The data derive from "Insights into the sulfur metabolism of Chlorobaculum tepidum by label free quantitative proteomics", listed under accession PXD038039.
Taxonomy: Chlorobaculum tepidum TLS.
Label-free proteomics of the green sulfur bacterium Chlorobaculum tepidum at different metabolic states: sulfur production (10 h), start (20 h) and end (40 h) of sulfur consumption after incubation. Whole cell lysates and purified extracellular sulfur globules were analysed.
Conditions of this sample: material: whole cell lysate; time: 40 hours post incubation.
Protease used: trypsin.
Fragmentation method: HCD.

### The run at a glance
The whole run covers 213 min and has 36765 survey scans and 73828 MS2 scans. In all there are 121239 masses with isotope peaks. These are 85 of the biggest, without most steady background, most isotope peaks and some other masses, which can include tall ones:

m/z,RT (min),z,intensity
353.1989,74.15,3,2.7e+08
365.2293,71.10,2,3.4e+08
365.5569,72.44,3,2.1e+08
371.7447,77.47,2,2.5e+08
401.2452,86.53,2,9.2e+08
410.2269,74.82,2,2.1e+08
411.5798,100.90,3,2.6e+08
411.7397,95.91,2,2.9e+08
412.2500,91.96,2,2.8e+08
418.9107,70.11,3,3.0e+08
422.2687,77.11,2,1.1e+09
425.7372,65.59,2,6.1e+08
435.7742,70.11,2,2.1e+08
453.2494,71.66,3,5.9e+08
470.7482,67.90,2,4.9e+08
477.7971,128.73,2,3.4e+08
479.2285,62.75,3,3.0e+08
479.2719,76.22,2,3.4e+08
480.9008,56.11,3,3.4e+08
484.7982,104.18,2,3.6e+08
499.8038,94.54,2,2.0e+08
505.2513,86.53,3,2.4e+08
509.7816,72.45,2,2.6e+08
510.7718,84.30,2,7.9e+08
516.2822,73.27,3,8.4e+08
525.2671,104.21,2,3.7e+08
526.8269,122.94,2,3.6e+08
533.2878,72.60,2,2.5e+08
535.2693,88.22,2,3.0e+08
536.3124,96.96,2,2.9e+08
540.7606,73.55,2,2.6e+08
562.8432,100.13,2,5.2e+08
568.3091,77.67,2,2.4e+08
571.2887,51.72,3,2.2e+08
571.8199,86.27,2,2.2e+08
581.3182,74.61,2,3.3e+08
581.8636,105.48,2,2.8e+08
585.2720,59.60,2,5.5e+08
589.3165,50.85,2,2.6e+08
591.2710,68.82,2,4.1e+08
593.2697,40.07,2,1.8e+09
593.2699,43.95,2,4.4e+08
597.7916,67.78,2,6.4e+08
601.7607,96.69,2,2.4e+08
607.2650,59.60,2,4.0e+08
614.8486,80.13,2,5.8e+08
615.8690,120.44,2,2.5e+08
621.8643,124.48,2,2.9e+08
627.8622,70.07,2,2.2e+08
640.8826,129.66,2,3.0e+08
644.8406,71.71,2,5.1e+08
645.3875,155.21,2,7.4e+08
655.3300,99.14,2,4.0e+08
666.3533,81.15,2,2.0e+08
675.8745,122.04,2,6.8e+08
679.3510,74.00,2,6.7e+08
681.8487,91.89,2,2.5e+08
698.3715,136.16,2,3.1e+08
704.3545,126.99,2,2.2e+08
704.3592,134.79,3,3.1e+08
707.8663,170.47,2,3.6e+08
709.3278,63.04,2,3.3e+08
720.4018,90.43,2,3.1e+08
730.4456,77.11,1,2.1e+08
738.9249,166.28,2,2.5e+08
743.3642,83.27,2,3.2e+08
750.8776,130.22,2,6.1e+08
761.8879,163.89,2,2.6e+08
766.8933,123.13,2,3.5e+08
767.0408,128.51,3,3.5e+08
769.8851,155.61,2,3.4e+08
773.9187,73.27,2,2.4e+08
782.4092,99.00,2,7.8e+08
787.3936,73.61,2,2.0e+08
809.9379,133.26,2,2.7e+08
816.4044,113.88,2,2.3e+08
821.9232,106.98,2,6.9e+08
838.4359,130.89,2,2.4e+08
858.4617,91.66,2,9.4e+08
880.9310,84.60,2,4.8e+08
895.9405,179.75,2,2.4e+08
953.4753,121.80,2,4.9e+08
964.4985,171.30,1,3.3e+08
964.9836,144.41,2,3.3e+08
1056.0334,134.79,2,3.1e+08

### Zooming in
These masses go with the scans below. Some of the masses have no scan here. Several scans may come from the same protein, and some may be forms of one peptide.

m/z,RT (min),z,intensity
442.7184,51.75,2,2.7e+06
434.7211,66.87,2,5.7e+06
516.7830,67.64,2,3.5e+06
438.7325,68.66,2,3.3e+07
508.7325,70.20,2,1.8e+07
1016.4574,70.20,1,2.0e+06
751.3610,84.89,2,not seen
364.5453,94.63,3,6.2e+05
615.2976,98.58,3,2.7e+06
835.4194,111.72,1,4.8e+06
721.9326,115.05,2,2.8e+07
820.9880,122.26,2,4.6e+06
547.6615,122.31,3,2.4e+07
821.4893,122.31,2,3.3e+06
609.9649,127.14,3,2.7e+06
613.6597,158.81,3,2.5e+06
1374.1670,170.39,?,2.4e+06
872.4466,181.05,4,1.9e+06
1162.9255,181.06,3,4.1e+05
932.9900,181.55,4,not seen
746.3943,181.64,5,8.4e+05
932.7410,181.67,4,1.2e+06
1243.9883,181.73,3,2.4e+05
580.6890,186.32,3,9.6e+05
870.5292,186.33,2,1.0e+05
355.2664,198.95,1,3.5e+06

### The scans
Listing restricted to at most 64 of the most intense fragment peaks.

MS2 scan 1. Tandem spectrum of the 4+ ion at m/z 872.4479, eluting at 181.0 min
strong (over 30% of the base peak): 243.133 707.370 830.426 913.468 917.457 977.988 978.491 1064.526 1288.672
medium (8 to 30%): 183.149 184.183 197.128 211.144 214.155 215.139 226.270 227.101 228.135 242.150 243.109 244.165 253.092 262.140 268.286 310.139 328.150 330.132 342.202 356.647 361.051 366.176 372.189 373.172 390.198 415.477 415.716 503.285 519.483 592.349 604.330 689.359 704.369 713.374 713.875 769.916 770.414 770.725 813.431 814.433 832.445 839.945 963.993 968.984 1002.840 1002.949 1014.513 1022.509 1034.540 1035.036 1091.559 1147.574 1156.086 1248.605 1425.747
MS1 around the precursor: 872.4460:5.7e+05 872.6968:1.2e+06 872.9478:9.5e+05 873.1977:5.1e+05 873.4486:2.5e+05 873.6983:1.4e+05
Peaks accounted for: 262.140 -> y2 +DK; 390.198 -> y3 +Q; 503.285 -> y4 +I; 604.330 -> y5 +T; 830.426 -> y7 +PE; 415.716 -> y7++; 917.457 -> y8 +S; 1064.526 -> y9 +F; 243.133 -> b2 +EL; 342.202 -> b3 +V; 592.349 -> b5 +IH; 707.370 -> b6 +D; 1288.672 -> b11; 1425.747 -> b12 +H; 713.374 -> b12++; 769.916 -> b13++ +I; 813.431 -> b14++ +S; 913.468 -> b16++ +AE; 977.988 -> b17++ +E; 1034.540 -> b18++ +I; 1091.559 -> b19++ +N; 770.725 -> b20+++ +Q; 372.189 -> y3-H2O; 373.172 -> y3-NH3; 1022.509 -> y18-H2O++; 689.359 -> b6-H2O; 704.369 -> b12-H2O++; 839.945 -> b15-H2O++; 968.984 -> b17-H2O++; 215.139 -> a2; 214.155 -> internal-QL-CO; 227.101 -> internal-PE; 228.135 -> internal-IN; 242.150 -> internal-QL; 243.109 -> internal-NQ; 253.092 -> internal-HD; 310.139 -> internal-PET-H2O; 328.150 -> internal-PET; 330.132 -> internal-AEE; 366.176 -> internal-IHD; 713.875 -> b12++ 13C; 770.414 -> b13++ 13C; 978.491 -> b17++ 13C; 1035.036 -> b18++ 13C
Possible sequences:
* ELVIHDPEILEHISAEEINQLFSPETIQDK [firm]

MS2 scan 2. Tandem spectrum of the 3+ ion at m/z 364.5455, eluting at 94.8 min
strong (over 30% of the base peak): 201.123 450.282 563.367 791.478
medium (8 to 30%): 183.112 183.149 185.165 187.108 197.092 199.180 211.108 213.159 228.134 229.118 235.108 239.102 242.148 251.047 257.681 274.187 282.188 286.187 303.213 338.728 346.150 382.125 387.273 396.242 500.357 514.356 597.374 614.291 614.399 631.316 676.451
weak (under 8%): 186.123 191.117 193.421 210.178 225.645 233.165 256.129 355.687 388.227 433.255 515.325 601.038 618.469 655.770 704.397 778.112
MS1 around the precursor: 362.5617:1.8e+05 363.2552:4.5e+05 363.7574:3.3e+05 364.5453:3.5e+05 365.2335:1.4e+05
Peaks accounted for: 303.213 -> y2 +KR; 450.282 -> y3 +F; 225.645 -> y3++; 563.367 -> y4 +I; 282.188 -> y4++; 676.451 -> y5 +I; 338.728 -> y5++; 791.478 -> y6 +D; 396.242 -> y6++; 286.187 -> y2-NH3; 433.255 -> y3-NH3
Possible sequences:
* NSVDIIFKR [firm]

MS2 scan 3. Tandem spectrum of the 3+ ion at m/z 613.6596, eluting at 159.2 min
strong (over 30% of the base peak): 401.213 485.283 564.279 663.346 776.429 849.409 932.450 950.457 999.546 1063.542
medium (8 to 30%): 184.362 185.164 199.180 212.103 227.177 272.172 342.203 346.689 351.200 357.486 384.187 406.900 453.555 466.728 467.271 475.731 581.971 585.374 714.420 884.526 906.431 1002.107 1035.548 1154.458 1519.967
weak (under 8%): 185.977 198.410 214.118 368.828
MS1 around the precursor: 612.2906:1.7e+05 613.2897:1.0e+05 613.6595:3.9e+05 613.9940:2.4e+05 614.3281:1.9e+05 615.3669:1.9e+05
Peaks accounted for: 401.213 -> y3 +PER; 564.279 -> y4 +Y; 663.346 -> y5 +V; 776.429 -> y6 +L; 849.409 -> b7; 950.457 -> b8 +T; 475.731 -> b8++; 1063.542 -> b9 +L; 384.187 -> y3-NH3; 932.450 -> b8-H2O; 466.728 -> b8-H2O++; 1035.548 -> a9; 199.180 -> internal-LL-CO; 227.177 -> internal-LL
Possible sequences:
* TFRDSIETLLVYPER [good]

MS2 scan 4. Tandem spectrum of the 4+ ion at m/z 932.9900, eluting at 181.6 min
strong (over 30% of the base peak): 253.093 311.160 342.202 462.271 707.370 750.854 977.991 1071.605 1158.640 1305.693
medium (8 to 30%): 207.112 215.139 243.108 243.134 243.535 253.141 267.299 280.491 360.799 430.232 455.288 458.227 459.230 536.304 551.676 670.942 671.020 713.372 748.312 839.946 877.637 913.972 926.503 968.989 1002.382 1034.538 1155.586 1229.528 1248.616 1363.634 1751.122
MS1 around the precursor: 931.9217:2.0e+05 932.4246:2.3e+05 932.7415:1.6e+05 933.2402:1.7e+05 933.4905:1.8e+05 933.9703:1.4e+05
Peaks accounted for: 1071.605 -> y9; 536.304 -> y9++; 1158.640 -> y10 +S; 1305.693 -> y11 +F; 243.134 -> b2 +EL; 342.202 -> b3 +V; 455.288 -> b4 +I; 707.370 -> b6 +HD; 713.372 -> b12++; 977.991 -> b17++; 1034.538 -> b18++ +I; 1155.586 -> b20++ +NQ; 458.227 -> b8-H2O++; 839.946 -> b15-H2O++; 968.989 -> b17-H2O++; 215.139 -> a2; 243.108 -> internal-NQ; 253.093 -> internal-HD
Possible sequences:
* ELVIHDPEILEHISAEEINQLFSPETIQDKLK as its M+1 isotope [good]

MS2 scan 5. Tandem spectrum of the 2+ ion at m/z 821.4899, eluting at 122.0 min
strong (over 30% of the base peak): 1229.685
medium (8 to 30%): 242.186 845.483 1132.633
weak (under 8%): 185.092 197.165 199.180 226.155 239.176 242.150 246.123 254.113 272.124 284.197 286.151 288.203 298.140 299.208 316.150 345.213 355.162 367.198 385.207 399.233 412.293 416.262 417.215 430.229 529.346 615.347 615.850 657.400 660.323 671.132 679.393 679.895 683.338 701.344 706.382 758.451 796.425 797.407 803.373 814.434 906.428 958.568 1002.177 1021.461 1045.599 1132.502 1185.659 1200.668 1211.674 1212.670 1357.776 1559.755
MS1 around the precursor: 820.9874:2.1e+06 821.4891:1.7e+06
Peaks accounted for: 416.262 -> y3 +LQR; 529.346 -> y4 +I; 657.400 -> y5 +Q; 758.451 -> y6 +T; 845.483 -> y7 +S; 958.568 -> y8 +I; 1045.599 -> y9 +S; 1132.633 -> y10 +S; 1229.685 -> y11 +P; 615.347 -> y11++; 1357.776 -> y12 +K; 679.393 -> y12++; 284.197 -> b3 +LGL; 412.293 -> b4 +K; 286.151 -> y2-NH3; 399.233 -> y3-NH3; 1211.674 -> y11-H2O; 185.092 -> internal-PS; 226.155 -> internal-KP; 242.150 -> internal-QI; 242.186 -> internal-LK; 254.113 -> internal-PSS-H2O; 272.124 -> internal-PSS; 299.208 -> internal-GLK; 385.207 -> internal-PSSI; 430.229 -> internal-ISTQ; 615.850 -> y11++ 13C; 679.895 -> y12++ 13C; 1212.670 -> y11-H2O 13C
Possible sequences:
* LGLKPSSISTQILQR as its M+1 isotope [firm]

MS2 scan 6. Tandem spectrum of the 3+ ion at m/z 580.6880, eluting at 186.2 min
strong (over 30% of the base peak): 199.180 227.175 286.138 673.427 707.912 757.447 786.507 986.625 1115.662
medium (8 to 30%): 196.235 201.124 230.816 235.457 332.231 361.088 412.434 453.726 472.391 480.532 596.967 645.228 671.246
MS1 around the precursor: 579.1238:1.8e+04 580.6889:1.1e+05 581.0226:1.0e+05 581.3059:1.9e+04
Peaks accounted for: 332.231 -> y3 +GKK; 673.427 -> y6 +EVL; 786.507 -> y7 +I; 986.625 -> y9 +SL; 1115.662 -> y10 +E; 707.912 -> y13++ +ADI; 757.447 -> y14++ +V; 227.175 -> b2 +II; 199.180 -> a2; 201.124 -> internal-SL; 286.138 -> internal-VAD
Possible sequences:
* IIVADIESLIEVLGKK [good]

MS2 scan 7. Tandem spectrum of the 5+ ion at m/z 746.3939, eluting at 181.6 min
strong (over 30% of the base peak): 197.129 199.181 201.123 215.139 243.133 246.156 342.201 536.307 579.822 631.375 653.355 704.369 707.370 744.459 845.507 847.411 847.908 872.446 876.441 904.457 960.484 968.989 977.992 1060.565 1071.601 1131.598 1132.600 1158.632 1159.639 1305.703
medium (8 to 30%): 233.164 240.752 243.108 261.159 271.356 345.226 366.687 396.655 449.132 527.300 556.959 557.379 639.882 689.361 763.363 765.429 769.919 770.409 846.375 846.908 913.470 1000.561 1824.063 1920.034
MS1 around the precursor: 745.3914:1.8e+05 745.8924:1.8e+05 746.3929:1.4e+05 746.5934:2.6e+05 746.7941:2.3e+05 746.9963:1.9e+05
Relative to scan 1, the neutral mass is about 241.17 Da heavier. Recurring here: scan 1's b2, b3, b6, b13++, b16++ and b17++. Moved by the same mass, divided by the ion's charge: scan 1's y3 to 631.375 (y5 here), y4 to 744.459 (y6 here), y5 to 845.507 (y7 here), y7 to 1071.601 (y9 here), y7++ to 536.307 (y9++ here).
Peaks accounted for: 631.375 -> y5; 744.459 -> y6 +I; 845.507 -> y7 +T; 1071.601 -> y9 +PE; 536.307 -> y9++; 1158.632 -> y10 +S; 579.822 -> y10++; 1305.703 -> y11 +F; 653.355 -> y11++; 243.133 -> b2 +EL; 342.201 -> b3 +V; 707.370 -> b6 +IHD; 1159.639 -> b10; 769.919 -> b13++ +EHI; 913.470 -> b16++ +SAE; 977.992 -> b17++ +E; 527.300 -> y9-H2O++; 689.361 -> b6-H2O; 704.369 -> b12-H2O++; 904.457 -> b16-H2O++; 968.989 -> b17-H2O++; 215.139 -> a2; 201.123 -> internal-IS; 233.164 -> internal-LF-CO; 243.108 -> internal-NQ; 261.159 -> internal-LF
Possible sequences:
* ELVIHDPEILEHISAEEINQLFSPETIQDKLK [good]
Probable second peptide in the scan: YKDLQDIIAILGM(ox)DELSDEDKLVVAR (4+), giving 246.156 -> y2; 345.226 -> y3; 557.379 -> y5; 763.363 -> b6; 876.441 -> b7; 1060.565 -> b9; 1131.598 -> y10

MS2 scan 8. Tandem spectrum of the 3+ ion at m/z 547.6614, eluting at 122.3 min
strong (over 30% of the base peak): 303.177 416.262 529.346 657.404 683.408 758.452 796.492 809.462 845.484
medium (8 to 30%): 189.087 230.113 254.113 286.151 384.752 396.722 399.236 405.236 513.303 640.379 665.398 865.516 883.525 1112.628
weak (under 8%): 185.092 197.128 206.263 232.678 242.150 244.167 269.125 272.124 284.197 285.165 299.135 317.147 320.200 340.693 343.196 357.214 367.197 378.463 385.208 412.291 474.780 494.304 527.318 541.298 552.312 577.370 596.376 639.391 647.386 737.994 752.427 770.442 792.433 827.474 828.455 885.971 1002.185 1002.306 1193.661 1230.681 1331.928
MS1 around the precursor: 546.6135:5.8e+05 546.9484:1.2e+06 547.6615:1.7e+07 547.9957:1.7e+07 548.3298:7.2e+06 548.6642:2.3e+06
Peaks accounted for: 303.177 -> y2 +QR; 416.262 -> y3 +L; 529.346 -> y4 +I; 657.404 -> y5 +Q; 758.452 -> y6 +T; 845.484 -> y7 +S; 284.197 -> b3 +LGL; 412.291 -> b4 +K; 596.376 -> b6 +PS; 683.408 -> b7 +S; 796.492 -> b8 +I; 883.525 -> b9 +S; 1112.628 -> b11 +TQ; 285.165 -> y2-H2O; 286.151 -> y2-NH3; 399.236 -> y3-NH3; 640.379 -> y5-NH3; 827.474 -> y7-H2O; 828.455 -> y7-NH3; 665.398 -> b7-H2O; 865.516 -> b9-H2O; 185.092 -> internal-PS; 189.087 -> internal-ST; 230.113 -> internal-TQ; 242.150 -> internal-QI; 254.113 -> internal-PSS-H2O; 272.124 -> internal-PSS; 299.135 -> internal-STQ-H2O; 317.147 -> internal-STQ; 343.196 -> internal-TQI; 385.208 -> internal-PSSI
Possible sequences:
* LGLKPSSISTQILQR [firm]

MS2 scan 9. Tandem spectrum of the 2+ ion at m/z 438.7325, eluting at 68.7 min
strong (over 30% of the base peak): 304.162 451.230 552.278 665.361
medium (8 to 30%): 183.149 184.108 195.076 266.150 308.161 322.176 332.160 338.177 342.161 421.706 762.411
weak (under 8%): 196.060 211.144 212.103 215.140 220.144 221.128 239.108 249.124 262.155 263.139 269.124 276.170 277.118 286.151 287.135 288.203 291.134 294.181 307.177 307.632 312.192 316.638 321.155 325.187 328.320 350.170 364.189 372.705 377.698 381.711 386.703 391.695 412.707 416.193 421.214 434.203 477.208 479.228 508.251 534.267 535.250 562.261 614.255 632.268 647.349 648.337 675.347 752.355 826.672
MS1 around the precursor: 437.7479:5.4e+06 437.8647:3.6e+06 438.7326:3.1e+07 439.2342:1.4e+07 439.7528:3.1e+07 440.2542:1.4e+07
Peaks accounted for: 304.162 -> y2 +ER; 451.230 -> y3 +F; 552.278 -> y4 +T; 665.361 -> y5 +I; 762.411 -> y6 +P; 381.711 -> y6++; 212.103 -> b2 +NP; 325.187 -> b3 +I; 286.151 -> y2-H2O; 287.135 -> y2-NH3; 434.203 -> y3-NH3; 534.267 -> y4-H2O; 535.250 -> y4-NH3; 647.349 -> y5-H2O; 648.337 -> y5-NH3; 372.705 -> y6-H2O++; 195.076 -> b2-NH3; 307.177 -> b3-H2O; 308.161 -> b3-NH3; 184.108 -> a2; 183.149 -> internal-PI-CO; 211.144 -> internal-PI; 215.140 -> internal-IT; 221.128 -> internal-TF-CO; 249.124 -> internal-TF; 277.118 -> internal-FE; 294.181 -> internal-PIT-H2O; 312.192 -> internal-PIT
Possible sequences:
* NPITFER [firm]

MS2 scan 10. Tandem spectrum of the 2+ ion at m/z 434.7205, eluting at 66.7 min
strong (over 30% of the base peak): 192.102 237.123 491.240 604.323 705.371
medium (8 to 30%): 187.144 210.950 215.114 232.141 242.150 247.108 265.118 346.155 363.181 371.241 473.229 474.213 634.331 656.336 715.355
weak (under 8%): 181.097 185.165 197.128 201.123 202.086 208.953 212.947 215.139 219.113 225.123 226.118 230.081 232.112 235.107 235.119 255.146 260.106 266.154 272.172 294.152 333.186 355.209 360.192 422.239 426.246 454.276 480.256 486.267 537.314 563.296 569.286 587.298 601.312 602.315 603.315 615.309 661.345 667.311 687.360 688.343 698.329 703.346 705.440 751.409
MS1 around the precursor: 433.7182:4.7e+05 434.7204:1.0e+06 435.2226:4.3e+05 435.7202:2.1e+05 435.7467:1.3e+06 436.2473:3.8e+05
Peaks accounted for: 232.141 -> y2 +GR; 363.181 -> y3 +M; 491.240 -> y4 +Q; 604.323 -> y5 +L; 705.371 -> y6 +T; 265.118 -> b2 +YT; 215.114 -> y2-NH3; 346.155 -> y3-NH3; 473.229 -> y4-H2O; 474.213 -> y4-NH3; 587.298 -> y5-NH3; 294.152 -> y5-NH3++; 687.360 -> y6-H2O; 688.343 -> y6-NH3; 247.108 -> b2-H2O; 360.192 -> b3-H2O; 237.123 -> a2; 187.144 -> internal-TL-CO; 197.128 -> internal-TL-H2O; 215.139 -> internal-TL; 232.112 -> internal-QM-CO; 242.150 -> internal-LQ; 260.106 -> internal-QM
Possible sequences:
* YTLQMGR [firm]

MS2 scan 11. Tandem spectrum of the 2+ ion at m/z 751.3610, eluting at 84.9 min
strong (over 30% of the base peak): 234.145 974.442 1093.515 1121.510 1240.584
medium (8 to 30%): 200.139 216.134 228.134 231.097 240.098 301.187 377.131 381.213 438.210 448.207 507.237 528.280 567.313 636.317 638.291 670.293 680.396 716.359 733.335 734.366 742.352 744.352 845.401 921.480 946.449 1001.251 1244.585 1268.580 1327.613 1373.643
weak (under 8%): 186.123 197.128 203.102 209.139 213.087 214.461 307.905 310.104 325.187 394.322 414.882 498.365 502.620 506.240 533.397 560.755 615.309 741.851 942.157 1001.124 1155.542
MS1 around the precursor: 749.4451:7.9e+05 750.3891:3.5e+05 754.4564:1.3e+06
Peaks accounted for: 234.145 -> y2 +SK; 381.213 -> y3 +F; 528.280 -> y4 +F; 636.317 -> y10++; 231.097 -> b2 +TE; 615.309 -> b5 +VRE; 716.359 -> b6 +T; 845.401 -> b7 +E; 974.442 -> b8 +E; 1121.510 -> b9 +F; 1268.580 -> b10 +F; 216.134 -> y2-H2O; 213.087 -> b2-H2O; 203.102 -> a2; 946.449 -> a8; 1093.515 -> a9; 1240.584 -> a10; 742.352 -> parent-H2O++
Possible sequences:
* TEVRETEEFFSK [firm]

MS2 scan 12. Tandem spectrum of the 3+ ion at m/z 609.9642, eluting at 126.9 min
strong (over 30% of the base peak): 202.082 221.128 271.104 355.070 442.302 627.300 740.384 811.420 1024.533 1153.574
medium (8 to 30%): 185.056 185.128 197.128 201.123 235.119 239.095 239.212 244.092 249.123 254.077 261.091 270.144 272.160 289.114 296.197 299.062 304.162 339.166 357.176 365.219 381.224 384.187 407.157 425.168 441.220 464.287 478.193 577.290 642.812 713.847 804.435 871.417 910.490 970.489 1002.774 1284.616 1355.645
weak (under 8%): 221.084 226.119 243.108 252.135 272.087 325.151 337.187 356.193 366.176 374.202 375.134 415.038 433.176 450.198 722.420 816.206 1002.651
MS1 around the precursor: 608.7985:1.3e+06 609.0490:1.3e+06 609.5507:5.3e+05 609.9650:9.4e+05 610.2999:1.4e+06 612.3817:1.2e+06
Peaks accounted for: 304.162 -> y2 +ER; 441.220 -> y3 +H; 627.300 -> y4 +W; 740.384 -> y5 +L; 811.420 -> y6 +A; 910.490 -> y7 +V; 1024.533 -> y8 +N; 1153.574 -> y9 +E; 577.290 -> y9++; 1284.616 -> y10 +M; 642.812 -> y10++; 1355.645 -> y11 +A; 713.847 -> y12++ +A; 202.082 -> b2 +SN; 289.114 -> b3 +S; 185.056 -> b2-NH3; 271.104 -> b3-H2O; 272.087 -> b3-NH3; 384.187 -> b4-H2O; 185.128 -> internal-IA; 201.123 -> internal-SI; 244.092 -> internal-EN; 261.091 -> internal-ME; 272.160 -> internal-SIA; 375.134 -> internal-MEN
Possible sequences:
* SNSIAAMENVALWHER [firm]

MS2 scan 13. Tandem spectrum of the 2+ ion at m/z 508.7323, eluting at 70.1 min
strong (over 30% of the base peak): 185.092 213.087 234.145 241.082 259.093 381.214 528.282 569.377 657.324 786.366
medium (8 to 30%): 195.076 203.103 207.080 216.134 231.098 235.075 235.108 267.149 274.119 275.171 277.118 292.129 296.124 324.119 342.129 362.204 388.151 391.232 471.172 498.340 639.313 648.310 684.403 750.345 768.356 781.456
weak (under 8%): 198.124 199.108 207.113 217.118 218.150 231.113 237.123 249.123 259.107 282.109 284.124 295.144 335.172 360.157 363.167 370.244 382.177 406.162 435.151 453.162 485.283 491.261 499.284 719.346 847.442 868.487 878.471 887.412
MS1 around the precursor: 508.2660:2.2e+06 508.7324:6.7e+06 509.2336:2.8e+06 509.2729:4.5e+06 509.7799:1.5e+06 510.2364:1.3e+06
Relative to scan 11, this peptide measures about 485.26 Da lighter. Shared peaks include that scan's y2, y3 and y4. Shifted by that mass: that scan's b6 to 231.098 (b2 here).
Peaks accounted for: 234.145 -> y2 +SK; 381.214 -> y3 +F; 528.282 -> y4 +F; 657.324 -> y5 +E; 786.366 -> y6 +E; 887.412 -> y7 +T; 231.098 -> b2 +ET; 216.134 -> y2-H2O; 217.118 -> y2-NH3; 639.313 -> y5-H2O; 768.356 -> y6-H2O; 213.087 -> b2-H2O; 342.129 -> b3-H2O; 471.172 -> b4-H2O; 203.103 -> a2; 207.113 -> internal-FS-CO; 235.108 -> internal-FS; 241.082 -> internal-EE-H2O; 249.123 -> internal-EF-CO; 259.093 -> internal-EE; 259.107 -> internal-EF-H2O; 267.149 -> internal-FF-CO; 277.118 -> internal-EF; 295.144 -> internal-FF; 382.177 -> internal-FFS; 388.151 -> internal-EEF-H2O; 406.162 -> internal-EEF
Possible sequences:
* ETEEFFSK [firm]
Probable second peptide in the scan: M(ox)SPDAPIIR (2+), giving 235.075 -> b2; 498.340 -> y4; 569.377 -> y5; 684.403 -> y6; 781.456 -> y7; 868.487 -> y8

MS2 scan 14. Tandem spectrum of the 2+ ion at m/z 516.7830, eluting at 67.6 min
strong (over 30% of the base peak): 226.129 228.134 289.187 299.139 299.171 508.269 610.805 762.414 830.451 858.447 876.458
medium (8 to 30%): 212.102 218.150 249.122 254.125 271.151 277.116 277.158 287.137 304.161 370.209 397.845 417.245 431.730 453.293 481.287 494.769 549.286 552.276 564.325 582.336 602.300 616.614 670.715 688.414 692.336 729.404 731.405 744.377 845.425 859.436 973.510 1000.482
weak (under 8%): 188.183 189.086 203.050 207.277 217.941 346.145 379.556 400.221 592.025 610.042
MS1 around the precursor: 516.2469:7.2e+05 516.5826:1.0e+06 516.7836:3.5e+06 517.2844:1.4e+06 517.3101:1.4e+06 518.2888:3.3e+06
Relative to scan 9, this peptide measures about 156.10 Da heavier. The peaks in common include that scan's y2, y4 and y6. Shifted by that mass: scan 9's b3 to 481.287 (b4 here).
Peaks accounted for: 304.161 -> y2 +ER; 552.276 -> y4 +TF; 762.414 -> y6 +PI; 876.458 -> y7 +N; 271.151 -> b2 +RN; 481.287 -> b4 +PI; 582.336 -> b5 +T; 729.404 -> b6 +F; 858.447 -> b7 +E; 287.137 -> y2-NH3; 859.436 -> y7-NH3; 254.125 -> b2-NH3; 564.325 -> b5-H2O; 453.293 -> a4; 830.451 -> a7; 508.269 -> parent-NH3++; 212.102 -> internal-NP; 249.122 -> internal-TF; 277.116 -> internal-FE
Possible sequences:
* RNPITFER [firm]

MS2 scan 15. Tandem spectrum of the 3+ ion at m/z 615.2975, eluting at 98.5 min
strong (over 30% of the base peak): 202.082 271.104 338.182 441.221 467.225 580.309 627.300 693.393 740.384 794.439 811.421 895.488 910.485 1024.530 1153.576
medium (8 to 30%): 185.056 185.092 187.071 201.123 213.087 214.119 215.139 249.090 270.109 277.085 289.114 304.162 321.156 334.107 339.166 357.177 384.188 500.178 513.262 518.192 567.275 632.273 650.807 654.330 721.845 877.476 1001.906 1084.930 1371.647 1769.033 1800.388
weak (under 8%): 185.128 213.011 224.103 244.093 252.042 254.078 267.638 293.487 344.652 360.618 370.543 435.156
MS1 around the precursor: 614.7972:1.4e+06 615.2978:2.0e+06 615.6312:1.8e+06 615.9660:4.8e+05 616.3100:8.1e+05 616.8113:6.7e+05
Compared with scan 12, this peptide measures about 16.00 Da heavier. The peaks in common include that scan's y2, y3, y4, y5, y6, y7, y8 and y9. Shifted by that mass, divided by the ion's charge: that scan's y10++ to 650.807, y11 to 1371.647, y12++ to 721.845.
Peaks accounted for: 304.162 -> y2 +ER; 441.221 -> y3 +H; 627.300 -> y4 +W; 740.384 -> y5 +L; 811.421 -> y6 +A; 910.485 -> y7 +V; 1024.530 -> y8 +N; 1153.576 -> y9 +E; 650.807 -> y10++ +M(ox); 1371.647 -> y11 +A; 721.845 -> y12++ +A; 202.082 -> b2 +SN; 289.114 -> b3 +S; 185.056 -> b2-NH3; 271.104 -> b3-H2O; 384.188 -> b4-H2O; 185.128 -> internal-IA; 201.123 -> internal-SI; 214.119 -> internal-NV; 244.093 -> internal-EN; 249.090 -> internal-M(ox)E-CO; 277.085 -> internal-M(ox)E
Possible sequences:
* SNSIAAM(ox)ENVALWHER [firm]
Probable second peptide in the scan: DAM(ox)TTLLEYR (2+), giving 187.071 -> b2; 334.107 -> b3; 338.182 -> y2; 435.156 -> b4; 467.225 -> y3; 580.309 -> y4; 693.393 -> y5; 794.439 -> y6; 895.488 -> y7

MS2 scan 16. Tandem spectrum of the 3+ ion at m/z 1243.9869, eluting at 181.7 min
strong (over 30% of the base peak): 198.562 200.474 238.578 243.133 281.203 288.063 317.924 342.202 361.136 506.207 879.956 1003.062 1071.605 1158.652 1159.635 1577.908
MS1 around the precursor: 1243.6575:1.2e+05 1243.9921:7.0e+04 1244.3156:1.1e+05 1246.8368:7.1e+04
Peaks accounted for: 1071.605 -> y9; 243.133 -> b2 +EL; 342.202 -> b3 +V; 1159.635 -> b10
Possible sequences:
* ELVIHDPEILEHISAEEINQLFSPETIQDKLK as its M+2 isotope [tentative]

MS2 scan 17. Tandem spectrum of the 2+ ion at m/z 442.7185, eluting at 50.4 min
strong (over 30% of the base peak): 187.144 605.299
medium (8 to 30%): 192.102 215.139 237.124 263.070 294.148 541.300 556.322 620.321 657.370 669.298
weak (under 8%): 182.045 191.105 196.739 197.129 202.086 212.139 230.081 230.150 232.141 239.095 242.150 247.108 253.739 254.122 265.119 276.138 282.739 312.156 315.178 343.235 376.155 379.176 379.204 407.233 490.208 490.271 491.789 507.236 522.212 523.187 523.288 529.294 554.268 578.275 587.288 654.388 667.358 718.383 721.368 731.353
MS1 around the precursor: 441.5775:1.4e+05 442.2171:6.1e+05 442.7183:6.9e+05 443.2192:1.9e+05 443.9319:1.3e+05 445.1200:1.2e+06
Against scan 10, this peptide measures about 16.00 Da heavier. The peaks in common include scan 10's b2 and y2. Shifted by that mass: that scan's y3 to 379.176, y4 to 507.236, y5 to 620.321, y6 to 721.368.
Peaks accounted for: 232.141 -> y2 +GR; 379.176 -> y3 +M(ox); 507.236 -> y4 +Q; 254.122 -> y4++; 620.321 -> y5 +L; 721.368 -> y6 +T; 265.119 -> b2 +YT; 315.178 -> y3-CH4SO; 490.208 -> y4-NH3; 556.322 -> y5-CH4SO; 657.370 -> y6-CH4SO; 247.108 -> b2-H2O; 237.124 -> a2
Possible sequences:
* YTLQM(ox)GR [good]

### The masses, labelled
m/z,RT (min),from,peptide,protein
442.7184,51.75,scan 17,YTLQM(ox)GR,purB
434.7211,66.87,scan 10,YTLQMGR,purB
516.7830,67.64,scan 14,RNPITFER,purB
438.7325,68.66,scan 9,NPITFER,purB
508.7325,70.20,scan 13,ETEEFFSK,purB
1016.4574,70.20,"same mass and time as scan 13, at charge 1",ETEEFFSK,purB
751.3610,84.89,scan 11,TEVRETEEFFSK,purB
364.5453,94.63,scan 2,NSVDIIFKR,purB
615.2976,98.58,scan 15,SNSIAAM(ox)ENVALWHER,purB
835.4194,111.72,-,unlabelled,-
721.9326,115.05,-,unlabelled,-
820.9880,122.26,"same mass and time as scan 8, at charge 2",LGLKPSSISTQILQR,purB
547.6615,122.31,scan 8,LGLKPSSISTQILQR,purB
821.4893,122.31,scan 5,LGLKPSSISTQILQR as its M+1 isotope,purB
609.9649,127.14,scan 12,SNSIAAMENVALWHER,purB
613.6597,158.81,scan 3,TFRDSIETLLVYPER,purB
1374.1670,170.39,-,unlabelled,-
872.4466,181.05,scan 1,ELVIHDPEILEHISAEEINQLFSPETIQDK,purB
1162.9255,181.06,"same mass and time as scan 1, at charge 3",ELVIHDPEILEHISAEEINQLFSPETIQDK,purB
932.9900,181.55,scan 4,ELVIHDPEILEHISAEEINQLFSPETIQDKLK as its M+1 isotope,purB
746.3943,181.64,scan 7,ELVIHDPEILEHISAEEINQLFSPETIQDKLK,purB
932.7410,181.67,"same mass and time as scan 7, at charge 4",ELVIHDPEILEHISAEEINQLFSPETIQDKLK,purB
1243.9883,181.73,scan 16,ELVIHDPEILEHISAEEINQLFSPETIQDKLK as its M+2 isotope (uncertain),"purB, if the peptide is right"
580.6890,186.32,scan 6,IIVADIESLIEVLGKK,purB
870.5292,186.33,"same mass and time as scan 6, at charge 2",IIVADIESLIEVLGKK,purB
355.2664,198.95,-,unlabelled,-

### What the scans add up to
- Scans 1, 2, 3, 4, 5, 6, 7, 8, 9, 10, 11, 12, 13, 14, 15 and 17: 12 peptides of Adenylosuccinate lyase (purB, Q8KDQ6). These scans cover residues 112-127, 133-139, 202-216, 246-257, 269-276, 286-301, 326-340 and 391-431 of its 434 residues. Scan 16 may belong here too.